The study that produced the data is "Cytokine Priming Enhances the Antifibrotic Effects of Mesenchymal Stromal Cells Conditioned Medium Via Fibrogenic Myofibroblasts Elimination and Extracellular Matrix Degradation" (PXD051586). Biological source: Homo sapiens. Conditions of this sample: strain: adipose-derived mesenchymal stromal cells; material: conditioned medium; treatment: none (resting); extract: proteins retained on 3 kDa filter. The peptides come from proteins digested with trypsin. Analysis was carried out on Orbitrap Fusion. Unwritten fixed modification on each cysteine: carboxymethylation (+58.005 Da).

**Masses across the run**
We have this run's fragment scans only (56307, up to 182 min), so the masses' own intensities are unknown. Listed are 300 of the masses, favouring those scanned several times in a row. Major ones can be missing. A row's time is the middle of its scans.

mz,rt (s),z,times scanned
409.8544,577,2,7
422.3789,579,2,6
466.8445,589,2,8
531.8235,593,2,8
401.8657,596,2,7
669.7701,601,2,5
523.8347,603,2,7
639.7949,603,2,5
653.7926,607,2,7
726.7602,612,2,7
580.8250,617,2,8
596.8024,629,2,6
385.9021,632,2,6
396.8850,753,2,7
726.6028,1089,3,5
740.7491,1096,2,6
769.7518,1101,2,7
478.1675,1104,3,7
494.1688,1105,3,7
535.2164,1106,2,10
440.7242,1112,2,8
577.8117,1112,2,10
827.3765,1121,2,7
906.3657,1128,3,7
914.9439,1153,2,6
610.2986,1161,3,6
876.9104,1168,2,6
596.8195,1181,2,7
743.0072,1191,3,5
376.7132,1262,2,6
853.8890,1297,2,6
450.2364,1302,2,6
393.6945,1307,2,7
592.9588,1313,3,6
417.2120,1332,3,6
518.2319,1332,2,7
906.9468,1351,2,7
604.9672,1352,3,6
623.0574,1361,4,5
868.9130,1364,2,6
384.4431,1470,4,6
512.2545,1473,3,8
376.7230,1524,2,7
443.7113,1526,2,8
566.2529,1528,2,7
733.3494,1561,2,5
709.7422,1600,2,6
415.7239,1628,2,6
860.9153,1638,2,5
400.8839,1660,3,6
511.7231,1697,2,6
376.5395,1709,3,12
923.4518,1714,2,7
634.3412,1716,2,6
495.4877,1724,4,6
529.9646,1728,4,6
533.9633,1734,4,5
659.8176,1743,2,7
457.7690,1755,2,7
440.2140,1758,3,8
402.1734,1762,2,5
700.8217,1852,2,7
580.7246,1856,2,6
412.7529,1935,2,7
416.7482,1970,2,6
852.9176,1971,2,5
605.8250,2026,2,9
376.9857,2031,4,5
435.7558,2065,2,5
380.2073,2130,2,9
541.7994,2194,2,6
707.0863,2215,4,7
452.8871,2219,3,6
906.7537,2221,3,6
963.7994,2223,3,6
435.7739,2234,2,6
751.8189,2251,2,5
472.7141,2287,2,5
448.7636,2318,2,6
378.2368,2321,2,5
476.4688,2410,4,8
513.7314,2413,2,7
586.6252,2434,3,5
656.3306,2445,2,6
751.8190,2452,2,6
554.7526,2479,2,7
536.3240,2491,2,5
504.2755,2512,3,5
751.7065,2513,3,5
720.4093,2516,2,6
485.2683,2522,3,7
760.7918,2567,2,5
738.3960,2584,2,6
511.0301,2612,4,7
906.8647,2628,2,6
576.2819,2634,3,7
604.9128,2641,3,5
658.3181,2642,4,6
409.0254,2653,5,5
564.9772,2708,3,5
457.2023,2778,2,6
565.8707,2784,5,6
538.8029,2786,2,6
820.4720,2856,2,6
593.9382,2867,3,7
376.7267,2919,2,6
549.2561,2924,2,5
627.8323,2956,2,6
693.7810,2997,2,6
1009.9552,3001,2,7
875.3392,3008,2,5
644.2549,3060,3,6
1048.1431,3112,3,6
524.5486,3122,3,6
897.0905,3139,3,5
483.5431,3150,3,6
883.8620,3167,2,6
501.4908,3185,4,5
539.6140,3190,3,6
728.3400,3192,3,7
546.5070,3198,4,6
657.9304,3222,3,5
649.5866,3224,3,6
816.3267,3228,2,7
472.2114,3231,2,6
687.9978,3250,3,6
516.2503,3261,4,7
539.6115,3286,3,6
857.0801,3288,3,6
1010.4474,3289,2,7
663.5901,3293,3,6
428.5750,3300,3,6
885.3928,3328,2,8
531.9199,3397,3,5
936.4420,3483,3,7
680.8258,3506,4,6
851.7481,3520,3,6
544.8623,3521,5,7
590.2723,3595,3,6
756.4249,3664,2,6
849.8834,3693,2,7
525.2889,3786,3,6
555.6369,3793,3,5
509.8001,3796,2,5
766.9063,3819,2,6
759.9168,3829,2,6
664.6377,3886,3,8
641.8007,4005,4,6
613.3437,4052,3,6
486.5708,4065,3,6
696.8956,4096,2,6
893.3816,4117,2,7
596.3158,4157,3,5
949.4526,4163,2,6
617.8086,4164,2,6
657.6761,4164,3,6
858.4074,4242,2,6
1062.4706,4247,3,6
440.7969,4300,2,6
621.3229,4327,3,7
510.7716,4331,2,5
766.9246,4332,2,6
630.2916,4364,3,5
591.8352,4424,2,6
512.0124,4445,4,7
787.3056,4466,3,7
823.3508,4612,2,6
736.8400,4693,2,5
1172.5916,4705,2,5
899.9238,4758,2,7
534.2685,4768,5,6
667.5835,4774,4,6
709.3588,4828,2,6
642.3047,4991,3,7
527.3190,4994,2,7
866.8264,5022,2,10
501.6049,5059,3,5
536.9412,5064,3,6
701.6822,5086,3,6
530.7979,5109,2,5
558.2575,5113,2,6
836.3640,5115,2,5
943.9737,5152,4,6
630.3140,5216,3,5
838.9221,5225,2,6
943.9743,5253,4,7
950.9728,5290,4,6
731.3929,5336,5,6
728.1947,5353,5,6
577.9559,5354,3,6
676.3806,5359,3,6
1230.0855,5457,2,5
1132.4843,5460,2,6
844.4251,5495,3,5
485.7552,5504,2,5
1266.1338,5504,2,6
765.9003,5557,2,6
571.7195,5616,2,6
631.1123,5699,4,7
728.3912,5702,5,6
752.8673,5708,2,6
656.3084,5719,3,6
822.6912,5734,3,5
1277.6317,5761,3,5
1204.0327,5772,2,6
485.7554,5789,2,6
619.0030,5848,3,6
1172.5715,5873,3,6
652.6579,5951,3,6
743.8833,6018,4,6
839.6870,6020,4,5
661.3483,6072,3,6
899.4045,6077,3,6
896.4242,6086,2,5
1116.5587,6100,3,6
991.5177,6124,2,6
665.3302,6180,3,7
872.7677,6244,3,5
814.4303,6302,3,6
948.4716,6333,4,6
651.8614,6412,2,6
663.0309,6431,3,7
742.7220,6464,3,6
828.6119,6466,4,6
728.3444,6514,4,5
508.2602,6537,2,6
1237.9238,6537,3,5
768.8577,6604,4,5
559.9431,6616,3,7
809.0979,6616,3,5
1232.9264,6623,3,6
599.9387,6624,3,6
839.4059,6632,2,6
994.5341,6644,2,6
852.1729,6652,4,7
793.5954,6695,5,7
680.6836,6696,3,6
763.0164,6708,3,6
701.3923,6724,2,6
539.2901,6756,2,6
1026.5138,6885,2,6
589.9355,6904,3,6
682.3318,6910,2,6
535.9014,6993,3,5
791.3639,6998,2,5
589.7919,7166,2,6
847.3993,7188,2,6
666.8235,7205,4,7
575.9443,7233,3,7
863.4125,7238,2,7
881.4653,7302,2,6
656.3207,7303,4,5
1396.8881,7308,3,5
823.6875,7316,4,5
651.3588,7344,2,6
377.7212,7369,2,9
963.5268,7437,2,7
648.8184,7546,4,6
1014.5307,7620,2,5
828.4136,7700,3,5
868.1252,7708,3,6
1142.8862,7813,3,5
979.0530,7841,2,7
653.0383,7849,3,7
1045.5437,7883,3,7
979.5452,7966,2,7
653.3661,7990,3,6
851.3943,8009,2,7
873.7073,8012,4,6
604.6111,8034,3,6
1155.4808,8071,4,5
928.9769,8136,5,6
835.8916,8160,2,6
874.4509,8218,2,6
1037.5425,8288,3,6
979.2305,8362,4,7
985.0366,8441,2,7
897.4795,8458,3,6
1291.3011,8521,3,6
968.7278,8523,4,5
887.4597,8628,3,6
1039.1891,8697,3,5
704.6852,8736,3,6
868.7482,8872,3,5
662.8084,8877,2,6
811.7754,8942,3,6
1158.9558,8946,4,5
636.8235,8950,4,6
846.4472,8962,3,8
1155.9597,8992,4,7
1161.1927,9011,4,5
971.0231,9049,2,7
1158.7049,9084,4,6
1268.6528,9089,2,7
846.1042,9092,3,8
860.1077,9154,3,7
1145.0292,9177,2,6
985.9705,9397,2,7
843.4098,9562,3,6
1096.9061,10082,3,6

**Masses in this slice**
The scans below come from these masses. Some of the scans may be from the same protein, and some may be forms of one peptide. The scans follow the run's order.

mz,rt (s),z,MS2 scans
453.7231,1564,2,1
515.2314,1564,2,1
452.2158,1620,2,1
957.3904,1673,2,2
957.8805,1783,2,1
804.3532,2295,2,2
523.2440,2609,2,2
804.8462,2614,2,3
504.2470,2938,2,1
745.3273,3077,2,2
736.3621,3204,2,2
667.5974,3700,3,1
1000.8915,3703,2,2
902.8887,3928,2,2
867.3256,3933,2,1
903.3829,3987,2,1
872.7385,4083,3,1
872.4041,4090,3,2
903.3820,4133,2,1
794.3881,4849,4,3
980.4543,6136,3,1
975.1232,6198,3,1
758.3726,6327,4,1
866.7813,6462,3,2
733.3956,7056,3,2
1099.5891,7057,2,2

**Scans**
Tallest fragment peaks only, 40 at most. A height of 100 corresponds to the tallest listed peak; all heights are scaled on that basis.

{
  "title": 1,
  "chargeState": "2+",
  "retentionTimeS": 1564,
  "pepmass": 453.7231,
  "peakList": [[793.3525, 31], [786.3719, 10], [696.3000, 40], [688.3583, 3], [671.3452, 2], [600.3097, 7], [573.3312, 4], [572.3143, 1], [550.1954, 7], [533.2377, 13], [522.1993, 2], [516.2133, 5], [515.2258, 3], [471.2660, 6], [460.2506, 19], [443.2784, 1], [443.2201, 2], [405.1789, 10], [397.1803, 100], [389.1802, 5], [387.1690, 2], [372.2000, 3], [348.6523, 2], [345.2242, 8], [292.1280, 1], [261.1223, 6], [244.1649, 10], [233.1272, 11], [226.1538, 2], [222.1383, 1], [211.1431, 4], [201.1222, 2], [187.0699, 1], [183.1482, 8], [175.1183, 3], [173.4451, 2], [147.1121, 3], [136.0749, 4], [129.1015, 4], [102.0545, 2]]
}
Peaks accounted for: y6++ (397.1803) | y5 (696.3000) | y6 (793.3525) | y4 (533.2377) | internal PY-CO (233.1272) | y3 (405.1789) | y2 (244.1649) | a2 (183.1482) | internal PYQC (550.1954) | internal PY (261.1223) | internal PYQ (389.1802) | y4-NH3 (516.2133) | y1-H2O (129.1015) | b2 (211.1431) | Y immonium (136.0749) | y4-H2O (515.2258) | y1 (147.1121) | y2-H2O (226.1538) | y5++ (348.6523) | y3-H2O (387.1690) | internal YQ (292.1280)
Peptide call: LPYQCPK 99%
From: Complement factor I (CFI, P05156)

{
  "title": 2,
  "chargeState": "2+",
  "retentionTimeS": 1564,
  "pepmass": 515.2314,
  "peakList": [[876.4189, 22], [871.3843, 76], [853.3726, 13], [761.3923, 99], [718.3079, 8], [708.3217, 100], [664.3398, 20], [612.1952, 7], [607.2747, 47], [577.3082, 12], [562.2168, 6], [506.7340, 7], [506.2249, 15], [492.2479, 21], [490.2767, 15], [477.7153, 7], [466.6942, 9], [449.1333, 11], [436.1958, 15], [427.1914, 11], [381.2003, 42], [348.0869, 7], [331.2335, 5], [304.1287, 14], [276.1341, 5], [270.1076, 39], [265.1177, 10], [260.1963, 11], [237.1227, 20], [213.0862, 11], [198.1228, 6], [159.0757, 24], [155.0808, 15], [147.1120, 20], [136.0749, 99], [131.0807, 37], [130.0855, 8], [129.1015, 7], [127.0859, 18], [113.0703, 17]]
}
Peaks accounted for: y6 (708.3217) | Y immonium (136.0749) | y7 (871.3843) | y5 (607.2747) | a2 (131.0807) | b2 (159.0757) | y4 (492.2479) | y1 (147.1120) | internal TY-CO (237.1227) | precursor-H2O++ (506.2249) | y7++ (436.1958) | b3-H2O (304.1287) | y7-H2O (853.3726) | internal TDCA (449.1333) | y2 (260.1963) | y7-H2O++ (427.1914) | internal TY (265.1177) | y1-NH3 (130.0855) | y8-H2O++ (477.7153) | y1-H2O (129.1015) | internal DCA (348.0869) | y3 (331.2335)
Peptide call: GTYTDCAIK 99%
From: Collagen alpha-1(VI) chain (COL6A1, P12109)
Likely also present: GPDPSSPAFR (2+), giving b2 (155.0808) | b3 (270.1076) | y4 (490.2767) | y5 (577.3082) | y6 (664.3398) | y7 (761.3923) | y8 (876.4189)

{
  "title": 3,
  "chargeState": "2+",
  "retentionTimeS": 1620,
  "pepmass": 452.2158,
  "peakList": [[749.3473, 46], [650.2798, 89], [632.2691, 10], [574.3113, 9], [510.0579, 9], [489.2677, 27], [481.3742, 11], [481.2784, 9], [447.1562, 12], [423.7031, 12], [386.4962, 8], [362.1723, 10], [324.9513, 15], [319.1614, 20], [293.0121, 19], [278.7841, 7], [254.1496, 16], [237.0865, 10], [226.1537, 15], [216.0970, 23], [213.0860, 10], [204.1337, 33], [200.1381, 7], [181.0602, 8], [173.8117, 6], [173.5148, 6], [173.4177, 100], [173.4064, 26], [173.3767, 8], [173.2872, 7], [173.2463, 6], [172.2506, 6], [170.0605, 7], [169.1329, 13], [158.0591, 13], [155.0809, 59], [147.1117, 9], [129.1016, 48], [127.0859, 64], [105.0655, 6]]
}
Peaks accounted for: y6 (650.2798) | a2 (127.0859) | b2 (155.0809) | y1-H2O (129.1016) | y7 (749.3473) | y2 (204.1337) | y5 (489.2677) | y3 (319.1614) | b3 (254.1496) | a3 (226.1537) | internal CGLD (447.1562) | y8++ (423.7031) | y6-H2O (632.2691) | y1 (147.1117)
Peptide call: GPVCGLDGK 99%
From: Follistatin (FST, P19883)

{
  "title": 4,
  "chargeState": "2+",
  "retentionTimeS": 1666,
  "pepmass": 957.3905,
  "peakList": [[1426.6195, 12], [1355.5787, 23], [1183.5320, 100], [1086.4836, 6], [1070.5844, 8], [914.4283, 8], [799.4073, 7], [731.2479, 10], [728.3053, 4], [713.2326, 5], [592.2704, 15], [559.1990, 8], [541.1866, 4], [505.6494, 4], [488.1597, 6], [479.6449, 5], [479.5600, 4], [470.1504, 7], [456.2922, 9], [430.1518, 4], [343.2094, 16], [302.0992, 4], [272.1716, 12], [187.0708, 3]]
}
Peaks accounted for: y11 (1183.5320) | y13 (1355.5787) | y3 (343.2094) | y11++ (592.2704) | y2 (272.1716) | y14 (1426.6195) | b8 (731.2479) | y4 (456.2922) | y8 (914.4283) | b6 (559.1990) | y7 (799.4073) | b5-H2O (470.1504) | y10 (1086.4836) | b5 (488.1597) | b8-H2O (713.2326) | b6-H2O (541.1866) | b3 (302.0992) | internal EG (187.0708)
Peptide call: GDEGEAGDPGDDNNDIAPR 99%
From: Collagen alpha-1(VI) chain (COL6A1, P12109)

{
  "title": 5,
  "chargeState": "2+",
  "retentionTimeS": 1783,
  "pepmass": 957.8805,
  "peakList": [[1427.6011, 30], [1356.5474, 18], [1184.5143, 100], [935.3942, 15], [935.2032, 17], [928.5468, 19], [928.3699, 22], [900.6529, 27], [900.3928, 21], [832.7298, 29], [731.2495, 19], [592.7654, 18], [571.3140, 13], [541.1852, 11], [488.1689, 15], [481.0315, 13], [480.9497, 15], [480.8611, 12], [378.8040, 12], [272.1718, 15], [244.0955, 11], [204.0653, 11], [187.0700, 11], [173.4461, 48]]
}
Compared with scan 4, this peptide measures about 0.98 Da heavier. Shared peaks include that scan's b5, b8 and y2. Moved by the same mass, divided by the ion's charge: scan 4's y11 to 1184.5143, y11++ to 592.7654, y13 to 1356.5474, y14 to 1427.6011.
Peaks accounted for: y11 (1184.5143) | y14 (1427.6011) | b8 (731.2495) | y13 (1356.5474) | y11++ (592.7654) | b5 (488.1689) | y2 (272.1718) | y5 (571.3140) | b6-H2O (541.1852) | internal EG (187.0700)
Peptide call: GDEGEAGDPGDDNN[+0.9840]DIAPR 75%; or GDEGEAGDPGDDN[+0.9840]NDIAPR 10%; or another sequence or form 15%
The fragments leave the site open.
From: Collagen alpha-1(VI) chain (COL6A1, P12109)

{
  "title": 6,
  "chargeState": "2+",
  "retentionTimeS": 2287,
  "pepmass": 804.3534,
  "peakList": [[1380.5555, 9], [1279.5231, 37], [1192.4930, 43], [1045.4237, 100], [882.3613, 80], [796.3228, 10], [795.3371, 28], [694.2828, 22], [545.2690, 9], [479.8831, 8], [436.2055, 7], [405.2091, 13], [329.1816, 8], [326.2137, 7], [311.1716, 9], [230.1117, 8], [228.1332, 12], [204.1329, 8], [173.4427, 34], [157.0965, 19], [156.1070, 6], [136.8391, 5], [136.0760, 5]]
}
Peaks accounted for: y9 (1045.4237) | y8 (882.3613) | y10 (1192.4930) | y11 (1279.5231) | y7 (795.3371) | y6 (694.2828) | b2 (157.0965) | y4 (405.2091) | b3 (228.1332) | b6-H2O (545.2690) | b4-H2O (311.1716) | y2 (204.1329) | internal GAT (230.1117) | b4 (329.1816) | Y immonium (136.0760)
Peptide call: VGATSFYSTCQSNGK 99%
From: Complement C1s subcomponent (C1S, P09871)

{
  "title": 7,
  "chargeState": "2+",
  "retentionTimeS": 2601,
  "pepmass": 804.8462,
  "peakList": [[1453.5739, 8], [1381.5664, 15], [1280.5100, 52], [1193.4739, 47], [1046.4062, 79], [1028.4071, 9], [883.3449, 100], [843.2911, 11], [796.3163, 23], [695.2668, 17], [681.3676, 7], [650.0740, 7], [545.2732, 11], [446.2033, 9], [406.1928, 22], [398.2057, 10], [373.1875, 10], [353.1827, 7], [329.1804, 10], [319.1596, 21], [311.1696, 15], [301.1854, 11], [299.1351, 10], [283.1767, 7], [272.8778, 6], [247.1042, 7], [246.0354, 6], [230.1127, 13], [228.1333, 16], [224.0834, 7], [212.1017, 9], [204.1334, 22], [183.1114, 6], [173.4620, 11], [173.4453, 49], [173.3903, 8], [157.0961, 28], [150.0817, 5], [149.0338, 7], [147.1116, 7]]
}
Against scan 6, the neutral mass is about 0.99 Da heavier. Recurring here: that scan's b2, b3, b4 and y2. Shifted by that mass: scan 6's y4 to 406.1928, y6 to 695.2668, y7 to 796.3163, y8 to 883.3449, y9 to 1046.4062.
Peaks accounted for: y8 (883.3449) | y9 (1046.4062) | y11 (1280.5100) | y10 (1193.4739) | b2 (157.0961) | y7 (796.3163) | y4 (406.1928) | y2 (204.1334) | y3 (319.1596) | y6 (695.2668) | b3 (228.1333) | y12 (1381.5664) | b4-H2O (311.1696) | internal GAT (230.1127) | a4 (301.1854) | b6-H2O (545.2732) | b5-H2O (398.2057) | b4 (329.1804) | y9-H2O (1028.4071) | internal GAT-H2O (212.1017) | y1 (147.1116)
Peptide call: VGATSFYSTCQSN[+0.9840]GK 99%
From: Complement C1s subcomponent (C1S, P09871)

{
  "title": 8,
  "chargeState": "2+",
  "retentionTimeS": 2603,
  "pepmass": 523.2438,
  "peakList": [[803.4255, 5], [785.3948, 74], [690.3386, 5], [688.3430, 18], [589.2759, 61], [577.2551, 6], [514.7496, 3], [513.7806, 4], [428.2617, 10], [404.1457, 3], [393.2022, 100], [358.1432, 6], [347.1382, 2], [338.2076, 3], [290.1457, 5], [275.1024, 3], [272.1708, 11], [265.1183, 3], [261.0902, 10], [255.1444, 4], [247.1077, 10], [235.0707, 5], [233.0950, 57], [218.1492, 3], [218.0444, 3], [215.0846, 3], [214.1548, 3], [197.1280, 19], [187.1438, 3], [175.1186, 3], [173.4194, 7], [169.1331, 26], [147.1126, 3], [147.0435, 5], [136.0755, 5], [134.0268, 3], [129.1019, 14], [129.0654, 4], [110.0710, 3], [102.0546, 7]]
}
Peaks accounted for: y7++ (393.2022) | y7 (785.3948) | y5 (589.2759) | a2 (233.0950) | internal VP-CO (169.1331) | internal VP (197.1280) | y6 (688.3430) | y2 (272.1708) | b2 (261.0902) | y4 (428.2617) | b3 (358.1432) | y2-NH3 (255.1444) | a1 (134.0268) | y1 (175.1186)
Peptide call: CVPVCGVPR 99%
From: Complement C1s subcomponent (C1S, P09871)

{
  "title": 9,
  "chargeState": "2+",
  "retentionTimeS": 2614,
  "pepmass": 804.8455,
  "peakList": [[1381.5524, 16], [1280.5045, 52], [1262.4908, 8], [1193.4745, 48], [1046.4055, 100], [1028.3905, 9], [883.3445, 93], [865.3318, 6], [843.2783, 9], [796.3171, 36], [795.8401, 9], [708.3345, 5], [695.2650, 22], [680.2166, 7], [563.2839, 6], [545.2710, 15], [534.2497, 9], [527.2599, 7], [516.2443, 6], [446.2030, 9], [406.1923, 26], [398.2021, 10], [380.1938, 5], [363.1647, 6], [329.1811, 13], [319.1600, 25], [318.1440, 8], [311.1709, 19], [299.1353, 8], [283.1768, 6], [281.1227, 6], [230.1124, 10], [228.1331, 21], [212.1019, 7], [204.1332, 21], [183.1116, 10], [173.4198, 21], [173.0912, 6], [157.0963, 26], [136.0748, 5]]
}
The same precursor as scan 7 and at about the same time. Shared peaks include that scan's y4, y6, y7, y8, y9, y10, y11 and y12.
Peaks accounted for: y9 (1046.4055) | y8 (883.3445) | y11 (1280.5045) | y10 (1193.4745) | y7 (796.3171) | b2 (157.0963) | y4 (406.1923) | y3 (319.1600) | y6 (695.2650) | b3 (228.1331) | y2 (204.1332) | b4-H2O (311.1709) | y12 (1381.5524) | b6-H2O (545.2710) | b4 (329.1811) | b5-H2O (398.2021) | internal GAT (230.1124) | y9-H2O (1028.3905) | y5 (534.2497) | precursor-H2O++ (795.8401) | y11-H2O (1262.4908) | internal GAT-H2O (212.1019) | internal AT (173.0912) | b6 (563.2839) | y8-H2O (865.3318) | y5-H2O (516.2443) | b7-H2O (708.3345) | Y immonium (136.0748)
Peptide call: VGATSFYSTCQSN[+0.9840]GK 99%
From: Complement C1s subcomponent (C1S, P09871)

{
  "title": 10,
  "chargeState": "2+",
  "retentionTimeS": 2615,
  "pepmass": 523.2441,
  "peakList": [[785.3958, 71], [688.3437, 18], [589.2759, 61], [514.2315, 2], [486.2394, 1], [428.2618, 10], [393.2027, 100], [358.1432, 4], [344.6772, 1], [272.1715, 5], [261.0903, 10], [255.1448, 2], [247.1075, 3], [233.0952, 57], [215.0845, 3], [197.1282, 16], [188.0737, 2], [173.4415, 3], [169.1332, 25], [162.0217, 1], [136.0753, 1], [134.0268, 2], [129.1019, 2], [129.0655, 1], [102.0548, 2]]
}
Same precursor as scan 8 and at about the same time. Recurring here: scan 8's b2, b3, y2, y4, y5, y6, y7 and y7++.
Peaks accounted for: y7++ (393.2027) | y7 (785.3958) | y5 (589.2759) | a2 (233.0952) | internal VP-CO (169.1332) | y6 (688.3437) | internal VP (197.1282) | b2 (261.0903) | y4 (428.2618) | y2 (272.1715) | b3 (358.1432) | a1 (134.0268) | y2-NH3 (255.1448) | internal PVCGV (514.2315) | y6++ (344.6772)
Peptide call: CVPVCGVPR 99%
From: Complement C1s subcomponent (C1S, P09871)

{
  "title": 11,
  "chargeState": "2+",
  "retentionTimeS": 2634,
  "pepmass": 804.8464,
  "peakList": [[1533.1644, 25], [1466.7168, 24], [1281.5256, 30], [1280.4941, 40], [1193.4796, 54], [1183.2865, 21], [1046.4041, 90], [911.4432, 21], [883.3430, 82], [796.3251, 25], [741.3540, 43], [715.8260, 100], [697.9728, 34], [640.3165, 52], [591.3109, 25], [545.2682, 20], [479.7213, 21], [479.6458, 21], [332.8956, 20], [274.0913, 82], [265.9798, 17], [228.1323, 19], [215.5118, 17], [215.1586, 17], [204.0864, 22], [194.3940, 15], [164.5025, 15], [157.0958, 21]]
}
Same precursor as scan 7. Shared peaks include scan 7's b2, b3, y7, y8, y9, y10 and y11.
Peaks accounted for: y9 (1046.4041) | y8 (883.3430) | y10 (1193.4796) | y11 (1280.4941) | y7 (796.3251) | b2 (157.0958) | b6-H2O (545.2682) | b3 (228.1323)
Peptide call: VGATSFYSTCQSN[+0.9840]GK 90%; or VGATSFYSTCQ[+0.9840]SNGK 5%
The fragments leave the site open.
From: Complement C1s subcomponent (C1S, P09871)

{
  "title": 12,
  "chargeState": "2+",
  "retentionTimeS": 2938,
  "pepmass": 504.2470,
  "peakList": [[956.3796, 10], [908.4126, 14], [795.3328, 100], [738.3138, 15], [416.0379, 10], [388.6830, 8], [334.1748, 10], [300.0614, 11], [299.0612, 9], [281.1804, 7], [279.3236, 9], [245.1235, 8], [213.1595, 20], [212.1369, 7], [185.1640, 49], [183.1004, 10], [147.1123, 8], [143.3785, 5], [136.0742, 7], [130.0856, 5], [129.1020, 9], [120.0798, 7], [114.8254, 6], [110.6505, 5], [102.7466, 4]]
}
Peaks accounted for: y7 (795.3328) | a2 (185.1640) | b2 (213.1595) | y6 (738.3138) | y8 (908.4126) | y1-H2O (129.1020) | y1 (147.1123) | F immonium (120.0798) | y1-NH3 (130.0856)
Peptide call: VLGPFCGEK 98%
From: Isoform 2 of Mannan-binding lectin serine protease 1 (MASP1, P48740-2) (or a close relative)

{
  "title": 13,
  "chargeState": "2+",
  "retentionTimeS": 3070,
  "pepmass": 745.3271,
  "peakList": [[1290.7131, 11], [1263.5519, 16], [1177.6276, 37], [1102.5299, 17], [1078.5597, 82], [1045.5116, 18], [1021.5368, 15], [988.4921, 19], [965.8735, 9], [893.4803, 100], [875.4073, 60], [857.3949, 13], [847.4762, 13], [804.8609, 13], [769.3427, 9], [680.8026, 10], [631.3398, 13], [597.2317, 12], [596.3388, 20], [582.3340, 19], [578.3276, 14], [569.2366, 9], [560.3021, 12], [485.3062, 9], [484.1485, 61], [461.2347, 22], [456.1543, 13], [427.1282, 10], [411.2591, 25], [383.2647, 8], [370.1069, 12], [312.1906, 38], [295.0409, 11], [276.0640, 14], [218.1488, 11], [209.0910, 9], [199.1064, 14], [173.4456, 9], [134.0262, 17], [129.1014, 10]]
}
Peaks accounted for: b5-H2O (484.1485) | y8 (875.4073) | y4 (461.2347) | y9 (988.4921) | y10 (1045.5116) | y11 (1102.5299) | y12 (1263.5519) | internal CGG (276.0640) | a2 (199.1064) | y6 (631.3398) | y8-H2O (857.3949) | b3-H2O (370.1069) | y5 (560.3021) | b6-H2O (597.2317) | y2 (218.1488) | b4-H2O (427.1282) | y13++ (680.8026) | y1-H2O (129.1014) | b2-H2O (209.0910)
Peptide call: EPCGGLEDAVNEAK 99%
From: Collagen alpha-1(VI) chain (COL6A1, P12109)

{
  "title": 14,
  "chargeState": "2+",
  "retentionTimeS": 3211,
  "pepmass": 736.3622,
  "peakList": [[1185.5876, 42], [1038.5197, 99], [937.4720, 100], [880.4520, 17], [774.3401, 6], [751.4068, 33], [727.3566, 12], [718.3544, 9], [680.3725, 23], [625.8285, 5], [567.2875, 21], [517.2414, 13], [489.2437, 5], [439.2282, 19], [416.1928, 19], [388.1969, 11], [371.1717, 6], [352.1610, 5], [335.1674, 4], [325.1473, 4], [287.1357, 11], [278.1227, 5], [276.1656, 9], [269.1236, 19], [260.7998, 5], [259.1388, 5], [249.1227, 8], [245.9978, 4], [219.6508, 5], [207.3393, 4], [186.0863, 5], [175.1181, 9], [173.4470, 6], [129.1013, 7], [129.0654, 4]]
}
Peaks accounted for: y8 (937.4720) | y9 (1038.5197) | y10 (1185.5876) | y6 (751.4068) | y5 (680.3725) | y4 (567.2875) | y3 (439.2282) | b5-H2O (416.1928) | b4-H2O (269.1236) | y7 (880.4520) | b6-H2O (517.2414) | precursor-H2O++ (727.3566) | b4 (287.1357) | y2 (276.1656) | y1 (175.1181) | internal TF (249.1227) | b9-H2O (774.3401) | y2-NH3 (259.1388) | b3 (186.0863) | b2 (129.0654)
Peptide call: AGGTFTGEALQYTR 99%
From: Collagen alpha-1(VI) chain (COL6A1, P12109)

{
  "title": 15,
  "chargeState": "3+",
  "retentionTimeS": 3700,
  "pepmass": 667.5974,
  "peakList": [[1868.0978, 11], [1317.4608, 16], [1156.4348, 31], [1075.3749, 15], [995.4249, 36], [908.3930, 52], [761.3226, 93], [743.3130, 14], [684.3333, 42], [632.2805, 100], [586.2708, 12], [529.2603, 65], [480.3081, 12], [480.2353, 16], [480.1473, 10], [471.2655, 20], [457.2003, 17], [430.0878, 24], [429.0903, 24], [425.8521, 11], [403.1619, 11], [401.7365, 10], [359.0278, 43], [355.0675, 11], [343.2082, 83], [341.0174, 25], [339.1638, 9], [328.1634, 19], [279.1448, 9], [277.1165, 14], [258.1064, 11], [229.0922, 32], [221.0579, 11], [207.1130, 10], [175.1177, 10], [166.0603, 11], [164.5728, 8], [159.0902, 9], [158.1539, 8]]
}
Peaks accounted for: y5 (632.2805) | y6 (761.3226) | y3 (343.2082) | y7 (908.3930) | b6 (684.3333) | y8 (995.4249) | b2 (229.0922) | y9 (1156.4348) | y4 (471.2655) | b3 (328.1634) | b4 (457.2003) | y10 (1317.4608) | b9-H2O (1075.3749) | internal FE (277.1165) | y6-H2O (743.3130) | internal EQ (258.1064) | y1 (175.1177)
Peptide call: NNVEQVCCSFECQPAR 99%
From: Collagen alpha-1(VI) chain (COL6A1, P12109)

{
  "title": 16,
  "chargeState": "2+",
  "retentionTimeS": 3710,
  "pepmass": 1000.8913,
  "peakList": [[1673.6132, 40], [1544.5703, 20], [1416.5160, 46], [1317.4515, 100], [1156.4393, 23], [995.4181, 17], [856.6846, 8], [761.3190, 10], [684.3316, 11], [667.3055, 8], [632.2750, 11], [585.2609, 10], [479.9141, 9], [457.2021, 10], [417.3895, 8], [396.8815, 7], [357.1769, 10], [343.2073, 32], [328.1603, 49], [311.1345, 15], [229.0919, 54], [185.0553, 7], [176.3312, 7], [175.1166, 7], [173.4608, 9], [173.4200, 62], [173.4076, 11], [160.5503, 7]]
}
Same neutral mass as scan 15, in a different charge state and at about the same time. The peaks in common include scan 15's b6, y1, y3, y5, y6, y8, y9 and y10.
Peaks accounted for: y10 (1317.4515) | b2 (229.0919) | b3 (328.1603) | y11 (1416.5160) | y13 (1673.6132) | y3 (343.2073) | y9 (1156.4393) | y12 (1544.5703) | y8 (995.4181) | b3-NH3 (311.1345) | y5 (632.2750) | b6 (684.3316) | b4 (457.2021) | y6 (761.3190) | b5 (585.2609) | internal VEQ (357.1769) | b6-NH3 (667.3055) | y1 (175.1166)
Peptide call: NNVEQVCCSFECQPAR 99%
From: Collagen alpha-1(VI) chain (COL6A1, P12109)

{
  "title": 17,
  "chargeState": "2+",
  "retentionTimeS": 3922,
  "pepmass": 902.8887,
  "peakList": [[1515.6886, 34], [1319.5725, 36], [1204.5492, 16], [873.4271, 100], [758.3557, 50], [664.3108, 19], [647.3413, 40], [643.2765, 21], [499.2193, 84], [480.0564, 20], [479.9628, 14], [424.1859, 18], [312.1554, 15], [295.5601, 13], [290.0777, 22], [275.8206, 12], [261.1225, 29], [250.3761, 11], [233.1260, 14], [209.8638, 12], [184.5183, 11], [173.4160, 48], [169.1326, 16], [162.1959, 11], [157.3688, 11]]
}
Peaks accounted for: y8 (873.4271) | y14++ (758.3557) | y6 (647.3413) | y12 (1319.5725) | y14 (1515.6886) | b2 (290.0777) | internal PVDCGI (643.2765) | y11 (1204.5492) | internal PVD (312.1554)
Peptide call: CQPVDCGIPESIENGK 90%
From: Complement C1s subcomponent (C1S, P09871)

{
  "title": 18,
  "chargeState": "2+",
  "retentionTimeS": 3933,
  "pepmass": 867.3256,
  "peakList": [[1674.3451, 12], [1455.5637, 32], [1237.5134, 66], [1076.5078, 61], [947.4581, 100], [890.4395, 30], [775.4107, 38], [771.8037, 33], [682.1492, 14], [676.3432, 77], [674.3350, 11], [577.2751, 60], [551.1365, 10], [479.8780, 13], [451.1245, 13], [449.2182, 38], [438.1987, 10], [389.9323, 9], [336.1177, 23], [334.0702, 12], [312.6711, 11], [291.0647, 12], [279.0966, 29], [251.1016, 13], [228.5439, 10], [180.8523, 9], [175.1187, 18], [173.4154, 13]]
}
Peaks accounted for: y8 (947.4581) | y5 (676.3432) | y10 (1237.5134) | y9 (1076.5078) | y4 (577.2751) | y6 (775.4107) | y3 (449.2182) | y12 (1455.5637) | y7 (890.4395) | b2 (279.0966) | b3 (336.1177) | y1 (175.1187) | a2 (251.1016) | internal DGC (334.0702) | internal CE (291.0647)
Peptide call: YDGCCEGDVVQCIR 99%
From: Afamin (AFM, P43652)

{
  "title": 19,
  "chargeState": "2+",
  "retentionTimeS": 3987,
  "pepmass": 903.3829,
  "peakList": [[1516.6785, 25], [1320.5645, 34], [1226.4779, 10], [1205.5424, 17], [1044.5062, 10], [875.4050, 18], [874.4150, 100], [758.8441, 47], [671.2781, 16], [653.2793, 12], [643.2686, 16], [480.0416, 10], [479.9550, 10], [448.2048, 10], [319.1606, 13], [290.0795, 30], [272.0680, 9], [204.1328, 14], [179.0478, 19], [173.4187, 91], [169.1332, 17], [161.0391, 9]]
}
Compared with scan 17, the neutral mass is about 0.99 Da heavier. Recurring here: that scan's b2. Moved by the same mass, divided by the ion's charge: scan 17's y8 to 874.4150, y11 to 1205.5424, y12 to 1320.5645, y14 to 1516.6785, y14++ to 758.8441.
Peaks accounted for: y8 (874.4150) | y14++ (758.8441) | y12 (1320.5645) | b2 (290.0795) | y14 (1516.6785) | y11 (1205.5424) | y2 (204.1328) | y3 (319.1606) | y4 (448.2048) | y10 (1044.5062) | b2-H2O (272.0680)
Peptide call: CQPVDCGIPESIEN[+0.9840]GK 99%
From: Complement C1s subcomponent (C1S, P09871)

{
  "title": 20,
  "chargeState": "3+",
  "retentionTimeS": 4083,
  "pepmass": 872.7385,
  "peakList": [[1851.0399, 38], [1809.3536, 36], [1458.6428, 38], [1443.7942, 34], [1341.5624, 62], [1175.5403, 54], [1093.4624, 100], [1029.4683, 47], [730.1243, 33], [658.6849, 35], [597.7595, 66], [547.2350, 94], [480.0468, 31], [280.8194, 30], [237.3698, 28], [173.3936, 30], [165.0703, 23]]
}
Peaks accounted for: y10 (1093.4624) | y10++ (547.2350) | y11++ (597.7595) | y10-CH4SO (1029.4683)
Peptide call: VEKPTADAEAYVFTPNM[+15.9949]ICAGGEK selected as M+1 50%; or VEKPTADAEAYVFTP[+15.9949]NMICAGGEK selected as M+1 5%; or another sequence or form 45%
The fragments leave the site open.
From: Complement C1s subcomponent (C1S, P09871), if the peptide is right

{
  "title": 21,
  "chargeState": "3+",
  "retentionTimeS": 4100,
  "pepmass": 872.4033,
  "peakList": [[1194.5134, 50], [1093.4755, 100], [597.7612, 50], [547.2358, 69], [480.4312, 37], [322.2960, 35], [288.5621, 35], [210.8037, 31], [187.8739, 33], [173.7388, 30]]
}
Peaks accounted for: y10 (1093.4755) | y10++ (547.2358) | y11 (1194.5134) | y11++ (597.7612)
Peptide call: VEKPTADAEAYVFTPNM[+15.9949]ICAGGEK 60%; or another sequence or form 40%
From: Complement C1s subcomponent (C1S, P09871), if the peptide is right

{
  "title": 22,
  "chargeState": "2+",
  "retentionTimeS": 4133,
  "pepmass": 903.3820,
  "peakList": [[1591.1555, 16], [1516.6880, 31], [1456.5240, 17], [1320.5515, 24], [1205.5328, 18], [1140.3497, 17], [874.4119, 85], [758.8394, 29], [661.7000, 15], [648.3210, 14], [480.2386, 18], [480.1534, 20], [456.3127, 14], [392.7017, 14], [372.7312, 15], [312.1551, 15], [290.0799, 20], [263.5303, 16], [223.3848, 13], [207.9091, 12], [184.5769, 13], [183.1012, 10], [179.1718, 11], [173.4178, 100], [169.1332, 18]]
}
Same precursor as scan 19, but 2 min later. The peaks in common include that scan's b2, y8, y11, y12, y14 and y14++.
Peaks accounted for: y8 (874.4119) | y14 (1516.6880) | y14++ (758.8394) | y12 (1320.5515) | b2 (290.0799) | y11 (1205.5328) | internal PVD (312.1551) | y6 (648.3210)
Peptide call: CQPVDCGIPESIEN[+0.9840]GK 75%; or another sequence or form 25%
From: Complement C1s subcomponent (C1S, P09871), if the peptide is right

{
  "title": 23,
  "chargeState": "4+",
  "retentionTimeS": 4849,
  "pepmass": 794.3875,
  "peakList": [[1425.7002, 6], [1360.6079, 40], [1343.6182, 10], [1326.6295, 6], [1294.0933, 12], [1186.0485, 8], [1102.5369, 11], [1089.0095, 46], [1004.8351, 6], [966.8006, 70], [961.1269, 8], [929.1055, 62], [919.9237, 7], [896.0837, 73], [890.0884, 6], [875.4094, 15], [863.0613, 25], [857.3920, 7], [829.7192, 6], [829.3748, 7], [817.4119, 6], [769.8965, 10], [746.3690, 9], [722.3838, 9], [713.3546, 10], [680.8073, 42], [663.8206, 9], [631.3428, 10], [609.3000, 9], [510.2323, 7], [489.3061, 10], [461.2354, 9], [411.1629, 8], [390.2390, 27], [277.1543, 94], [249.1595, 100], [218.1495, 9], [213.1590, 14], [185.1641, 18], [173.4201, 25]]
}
Relative to scan 13, the neutral mass is about 1684.88 Da heavier. Shared peaks include that scan's y2, y4, y6, y8, y11 and y13++.
Peaks accounted for: a2 (249.1595) | b2 (277.1543) | y25+++ (896.0837) | y27+++ (966.8006) | y26+++ (929.1055) | y20++ (1089.0095) | y13++ (680.8073) | y13 (1360.6079) | b3 (390.2390) | y24+++ (863.0613) | internal IV-CO (185.1641) | y8 (875.4094) | internal IV (213.1590) | y24++ (1294.0933) | y11 (1102.5369) | y25++ (1343.6182) | y6 (631.3428) | b4 (489.3061) | y2 (218.1495) | y4 (461.2354) | y7 (746.3690) | y22++ (1186.0485) | internal TDGH (411.1629) | y23+++ (829.3748)
Peptide call: YLIVVTDGHPLEGYKEPCGGLEDAVNEAK 99%
From: Collagen alpha-1(VI) chain (COL6A1, P12109)

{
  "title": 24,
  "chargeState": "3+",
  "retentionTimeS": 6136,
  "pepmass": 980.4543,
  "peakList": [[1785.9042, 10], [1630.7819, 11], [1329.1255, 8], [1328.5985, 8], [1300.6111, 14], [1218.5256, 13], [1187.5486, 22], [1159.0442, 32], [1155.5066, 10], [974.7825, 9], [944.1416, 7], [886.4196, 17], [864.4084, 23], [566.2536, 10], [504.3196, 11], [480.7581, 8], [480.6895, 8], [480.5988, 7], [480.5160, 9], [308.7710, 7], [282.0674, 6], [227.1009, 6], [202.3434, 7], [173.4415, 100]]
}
Peaks accounted for: y21++ (1159.0442) | y15++ (864.4084) | y22++ (1187.5486) | b24++ (1218.5256) | y14 (1630.7819) | y4 (504.3196) | b12 (1155.5066) | b6 (566.2536) | precursor-NH3+++ (974.7825) | y25++ (1328.5985) | internal PE (227.1009)
Peptide call: GPEGPQGPP[+15.9949]GHQGPPGPDECEILDIIMK 35%; or another sequence or form 65%
From: Collagen alpha-1(VI) chain (COL6A1, P12109), if the peptide is right

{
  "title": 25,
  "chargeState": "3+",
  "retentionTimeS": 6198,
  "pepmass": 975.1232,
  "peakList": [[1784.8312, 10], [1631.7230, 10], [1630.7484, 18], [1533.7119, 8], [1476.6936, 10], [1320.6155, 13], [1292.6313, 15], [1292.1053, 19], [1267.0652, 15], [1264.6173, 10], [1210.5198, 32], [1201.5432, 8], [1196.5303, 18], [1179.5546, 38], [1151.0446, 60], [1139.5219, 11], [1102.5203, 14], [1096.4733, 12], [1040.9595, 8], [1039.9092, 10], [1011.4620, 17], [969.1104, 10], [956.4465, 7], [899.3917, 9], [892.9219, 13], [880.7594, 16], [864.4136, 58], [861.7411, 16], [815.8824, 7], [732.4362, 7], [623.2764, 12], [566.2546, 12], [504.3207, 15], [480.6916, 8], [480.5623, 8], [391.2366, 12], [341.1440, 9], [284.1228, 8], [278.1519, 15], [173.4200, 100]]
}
Peaks accounted for: y21++ (1151.0446) | y15++ (864.4136) | y22++ (1179.5546) | b24++ (1210.5198) | y24++ (1292.1053) | b13 (1196.5303) | y14 (1630.7484) | b11 (1011.4620) | y2 (278.1519) | b25++ (1267.0652) | y4 (504.3207) | y20++ (1102.5203) | y16++ (892.9219) | y25++ (1320.6155) | b6 (566.2546) | b7 (623.2764) | b22++ (1096.4733) | y3 (391.2366) | b12 (1139.5219) | precursor-H2O+++ (969.1104) | y10 (1264.6173) | y12 (1476.6936) | y16 (1784.8312) | b4 (341.1440) | b3 (284.1228) | y13 (1533.7119) | y6 (732.4362) | y14++ (815.8824)
Peptide call: GPEGPQGPPGHQGPPGPDECEILDIIMK 98%
From: Collagen alpha-1(VI) chain (COL6A1, P12109)

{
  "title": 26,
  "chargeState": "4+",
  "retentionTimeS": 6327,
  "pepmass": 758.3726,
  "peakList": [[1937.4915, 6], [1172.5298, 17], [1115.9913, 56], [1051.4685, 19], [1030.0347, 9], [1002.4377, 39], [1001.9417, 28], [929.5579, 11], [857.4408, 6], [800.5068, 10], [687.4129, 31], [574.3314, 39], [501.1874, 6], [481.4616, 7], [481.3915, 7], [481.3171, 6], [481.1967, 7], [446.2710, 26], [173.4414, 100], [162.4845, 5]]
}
Peaks accounted for: b19++ (1115.9913) | b17++ 13C (1002.4377) | y5 (574.3314) | y6 (687.4129) | b17++ (1001.9417) | y4 (446.2710) | b18++ (1051.4685) | b20++ (1172.5298) | y8 (929.5579) | y7 (800.5068)
Peptide call: CDRNLVWNAGALHYSDEVEIIQGLTR 60%; or another sequence or form 40%
From: Collagen alpha-1(VI) chain (COL6A1, P12109), if the peptide is right

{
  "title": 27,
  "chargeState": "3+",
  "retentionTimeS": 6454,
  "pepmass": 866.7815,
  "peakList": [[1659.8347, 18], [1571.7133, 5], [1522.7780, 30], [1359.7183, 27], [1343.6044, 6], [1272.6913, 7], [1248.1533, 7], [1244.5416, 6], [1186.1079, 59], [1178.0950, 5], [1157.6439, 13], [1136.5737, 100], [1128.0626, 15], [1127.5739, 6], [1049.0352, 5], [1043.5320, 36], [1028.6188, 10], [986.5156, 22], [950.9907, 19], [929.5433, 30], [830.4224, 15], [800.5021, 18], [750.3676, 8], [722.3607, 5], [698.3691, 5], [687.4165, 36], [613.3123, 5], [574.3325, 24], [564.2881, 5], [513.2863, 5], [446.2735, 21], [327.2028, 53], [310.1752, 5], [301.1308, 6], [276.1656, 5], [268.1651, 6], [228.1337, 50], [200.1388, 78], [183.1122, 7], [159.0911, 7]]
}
Peaks accounted for: y20++ (1136.5737) | a2 (200.1388) | y21++ (1186.1079) | b3 (327.2028) | b2 (228.1337) | y19++ (1043.5320) | y6 (687.4165) | y13 (1522.7780) | y8 (929.5433) | y12 (1359.7183) | y5 (574.3325) | y18++ (986.5156) | y4 (446.2735) | y17++ (950.9907) | y14 (1659.8347) | y7 (800.5021) | y20-NH3++ (1128.0626) | y14++ (830.4224) | y10 (1157.6439) | y9 (1028.6188) | y11 (1272.6913) | W immonium (159.0911) | internal WN (301.1308) | y20-H2O++ (1127.5739) | b6 (698.3691) | b4 (513.2863) | y2 (276.1656) | b3-NH3 (310.1752)
Peptide call: NLVWNAGALHYSDEVEIIQGLTR 99%
From: Collagen alpha-1(VI) chain (COL6A1, P12109)

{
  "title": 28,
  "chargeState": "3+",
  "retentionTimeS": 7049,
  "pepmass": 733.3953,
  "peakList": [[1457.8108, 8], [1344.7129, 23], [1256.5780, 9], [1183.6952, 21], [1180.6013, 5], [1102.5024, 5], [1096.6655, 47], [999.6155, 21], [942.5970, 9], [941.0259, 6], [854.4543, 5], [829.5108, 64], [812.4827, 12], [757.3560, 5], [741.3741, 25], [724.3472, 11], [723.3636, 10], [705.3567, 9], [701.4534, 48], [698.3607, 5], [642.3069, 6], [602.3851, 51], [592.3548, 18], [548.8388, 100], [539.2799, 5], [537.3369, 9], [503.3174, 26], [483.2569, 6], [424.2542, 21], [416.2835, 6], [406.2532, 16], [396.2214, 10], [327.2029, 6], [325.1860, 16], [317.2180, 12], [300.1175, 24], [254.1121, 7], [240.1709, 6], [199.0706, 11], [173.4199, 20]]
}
Peaks accounted for: y11++ (548.8388) | y8 (829.5108) | y6 (602.3851) | y7 (701.4534) | y11 (1096.6655) | y5 (503.3174) | b7 (741.3741) | b3-H2O (300.1175) | y13 (1344.7129) | y10 (999.6155) | internal PLNV (424.2542) | y12 (1183.6952) | y12++ (592.3548) | y8-H2O++ (406.2532) | internal PLN (325.1860) | y8-NH3 (812.4827) | y3 (317.2180) | b2-H2O (199.0706) | b7-NH3 (724.3472) | b7-H2O (723.3636) | internal PGIQ (396.2214) | internal PLNVL (537.3369) | y9 (942.5970) | b12 (1256.5780) | y14 (1457.8108) | internal LNV (327.2029) | y18++ (941.0259) | b6 (642.3069) | y4 (416.2835) | b8 (854.4543) | b10 (1102.5024)
Peptide call: DTTPLNVLCSPGIQVVSVGIK 99%
From: Collagen alpha-1(VI) chain (COL6A1, P12109)

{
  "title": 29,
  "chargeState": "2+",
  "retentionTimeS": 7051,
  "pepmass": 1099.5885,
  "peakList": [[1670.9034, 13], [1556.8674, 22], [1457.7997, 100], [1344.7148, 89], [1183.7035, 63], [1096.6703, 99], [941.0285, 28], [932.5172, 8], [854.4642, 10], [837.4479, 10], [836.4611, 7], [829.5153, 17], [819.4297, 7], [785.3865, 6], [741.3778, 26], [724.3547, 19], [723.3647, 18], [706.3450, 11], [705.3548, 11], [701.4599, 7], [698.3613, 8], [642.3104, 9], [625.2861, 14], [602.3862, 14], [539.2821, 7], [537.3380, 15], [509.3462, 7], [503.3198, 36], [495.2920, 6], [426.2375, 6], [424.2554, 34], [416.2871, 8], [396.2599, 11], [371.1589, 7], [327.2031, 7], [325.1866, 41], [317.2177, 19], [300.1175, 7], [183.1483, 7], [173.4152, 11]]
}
Same neutral mass as scan 28, at another charge and at about the same time. Shared peaks include that scan's y6, y7, y8, y11, y12, y13, y14 and y18++.
Peaks accounted for: y14 (1457.7997) | y11 (1096.6703) | y13 (1344.7148) | y12 (1183.7035) | internal PLN (325.1866) | y5 (503.3198) | internal PLNV (424.2554) | y18++ (941.0285) | b7 (741.3778) | y15 (1556.8674) | y3 (317.2177) | b7-NH3 (724.3547) | b7-H2O (723.3647) | y8 (829.5153) | internal PLNVL (537.3380) | b6-NH3 (625.2861) | y6 (602.3862) | y16 (1670.9034) | b8 (854.4642) | b6 (642.3104) | y4 (416.2871) | y18-NH3++ (932.5172) | b3-H2O (300.1175) | y7 (701.4599) | internal LNV (327.2031) | internal TPLN (426.2375) | internal PGIQV (495.2920)
Peptide call: DTTPLNVLCSPGIQVVSVGIK 99%
From: Collagen alpha-1(VI) chain (COL6A1, P12109)

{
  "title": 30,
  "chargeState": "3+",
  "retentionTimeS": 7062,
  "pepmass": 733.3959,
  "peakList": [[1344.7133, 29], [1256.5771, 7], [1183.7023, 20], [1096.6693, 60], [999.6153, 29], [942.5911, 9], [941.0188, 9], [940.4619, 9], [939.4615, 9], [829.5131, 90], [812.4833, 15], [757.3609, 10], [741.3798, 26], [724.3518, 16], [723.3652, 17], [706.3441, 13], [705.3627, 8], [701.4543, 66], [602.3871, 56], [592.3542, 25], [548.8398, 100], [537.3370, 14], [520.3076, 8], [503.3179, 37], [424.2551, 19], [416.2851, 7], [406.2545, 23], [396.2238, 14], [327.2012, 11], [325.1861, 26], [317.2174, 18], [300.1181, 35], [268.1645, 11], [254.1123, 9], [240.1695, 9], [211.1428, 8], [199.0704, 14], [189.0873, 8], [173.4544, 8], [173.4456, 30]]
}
The same precursor as scan 28 and at about the same time. The peaks in common include scan 28's y9, y10, y11, y11++, y12, y12++, y13 and y18++.
Peaks accounted for: y11++ (548.8398) | y8 (829.5131) | y7 (701.4543) | y11 (1096.6693) | y6 (602.3871) | y5 (503.3179) | b3-H2O (300.1181) | y13 (1344.7133) | y10 (999.6153) | internal PLN (325.1861) | b7 (741.3798) | y12++ (592.3542) | y8-H2O++ (406.2545) | y12 (1183.7023) | internal PLNV (424.2551) | y3 (317.2174) | b7-H2O (723.3652) | b7-NH3 (724.3518) | y8-NH3 (812.4833) | b2-H2O (199.0704) | internal PGIQ (396.2238) | internal PLNVL (537.3370) | internal LNV (327.2012) | internal PGI (268.1645) | y9 (942.5911) | y18++ (941.0188) | internal PL (211.1428) | a2 (189.0873) | b12 (1256.5771) | y4 (416.2851)
Peptide call: DTTPLNVLCSPGIQVVSVGIK 99%
From: Collagen alpha-1(VI) chain (COL6A1, P12109)

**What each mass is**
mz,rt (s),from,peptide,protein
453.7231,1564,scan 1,LPYQCPK,CFI
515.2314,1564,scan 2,GTYTDCAIK,COL6A1
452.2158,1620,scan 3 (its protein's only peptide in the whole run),GPVCGLDGK,FST (rests on one peptide)
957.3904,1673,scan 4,GDEGEAGDPGDDNNDIAPR,COL6A1
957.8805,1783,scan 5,GDEGEAGDPGDDNN[+0.9840]DIAPR (site uncertain),COL6A1
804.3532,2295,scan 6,VGATSFYSTCQSNGK,C1S
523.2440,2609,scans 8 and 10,CVPVCGVPR,C1S
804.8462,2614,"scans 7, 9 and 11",VGATSFYSTCQSN[+0.9840]GK,C1S
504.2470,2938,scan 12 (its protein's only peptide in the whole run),VLGPFCGEK,MASP1 (or a close relative) (rests on one peptide)
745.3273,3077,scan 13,EPCGGLEDAVNEAK,COL6A1
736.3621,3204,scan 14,AGGTFTGEALQYTR,COL6A1
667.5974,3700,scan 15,NNVEQVCCSFECQPAR,COL6A1
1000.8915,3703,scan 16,NNVEQVCCSFECQPAR,COL6A1
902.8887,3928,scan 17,CQPVDCGIPESIENGK,C1S
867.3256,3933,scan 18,YDGCCEGDVVQCIR,AFM
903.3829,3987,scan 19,CQPVDCGIPESIEN[+0.9840]GK,C1S
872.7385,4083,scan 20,VEKPTADAEAYVFTPNM[+15.9949]ICAGGEK selected as M+1 (uncertain),"C1S, if the peptide is right"
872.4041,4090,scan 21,VEKPTADAEAYVFTPNM[+15.9949]ICAGGEK (uncertain),"C1S, if the peptide is right"
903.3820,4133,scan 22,CQPVDCGIPESIEN[+0.9840]GK (uncertain),"C1S, if the peptide is right"
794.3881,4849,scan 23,YLIVVTDGHPLEGYKEPCGGLEDAVNEAK,COL6A1
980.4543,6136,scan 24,GPEGPQGPP[+15.9949]GHQGPPGPDECEILDIIMK (only a guess),"COL6A1, if the peptide is right"
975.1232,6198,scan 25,GPEGPQGPPGHQGPPGPDECEILDIIMK,COL6A1
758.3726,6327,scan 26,CDRNLVWNAGALHYSDEVEIIQGLTR (uncertain),"COL6A1, if the peptide is right"
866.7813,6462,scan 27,NLVWNAGALHYSDEVEIIQGLTR,COL6A1
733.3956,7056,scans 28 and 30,DTTPLNVLCSPGIQVVSVGIK,COL6A1
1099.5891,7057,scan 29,DTTPLNVLCSPGIQVVSVGIK,COL6A1

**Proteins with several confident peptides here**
- Scans 2, 4, 5, 13, 14, 15, 16, 23, 25, 27, 28, 29 and 30: 9 peptides of Collagen alpha-1(VI) chain (COL6A1, P12109). These scans cover residues 83-105, 126-134, 152-180, 241-256, 547-565, 575-602, 698-711 and 737-757 of its 1028 residues. Scans 24 and 26 may belong here too.
- Scans 6, 7, 8, 9, 10, 11, 17 and 19: 3 peptides of Complement C1s subcomponent (C1S, P09871). These scans cover residues 332-346, 354-369 and 421-429 of its 688 residues. Scans 20, 21 and 22 may belong here too.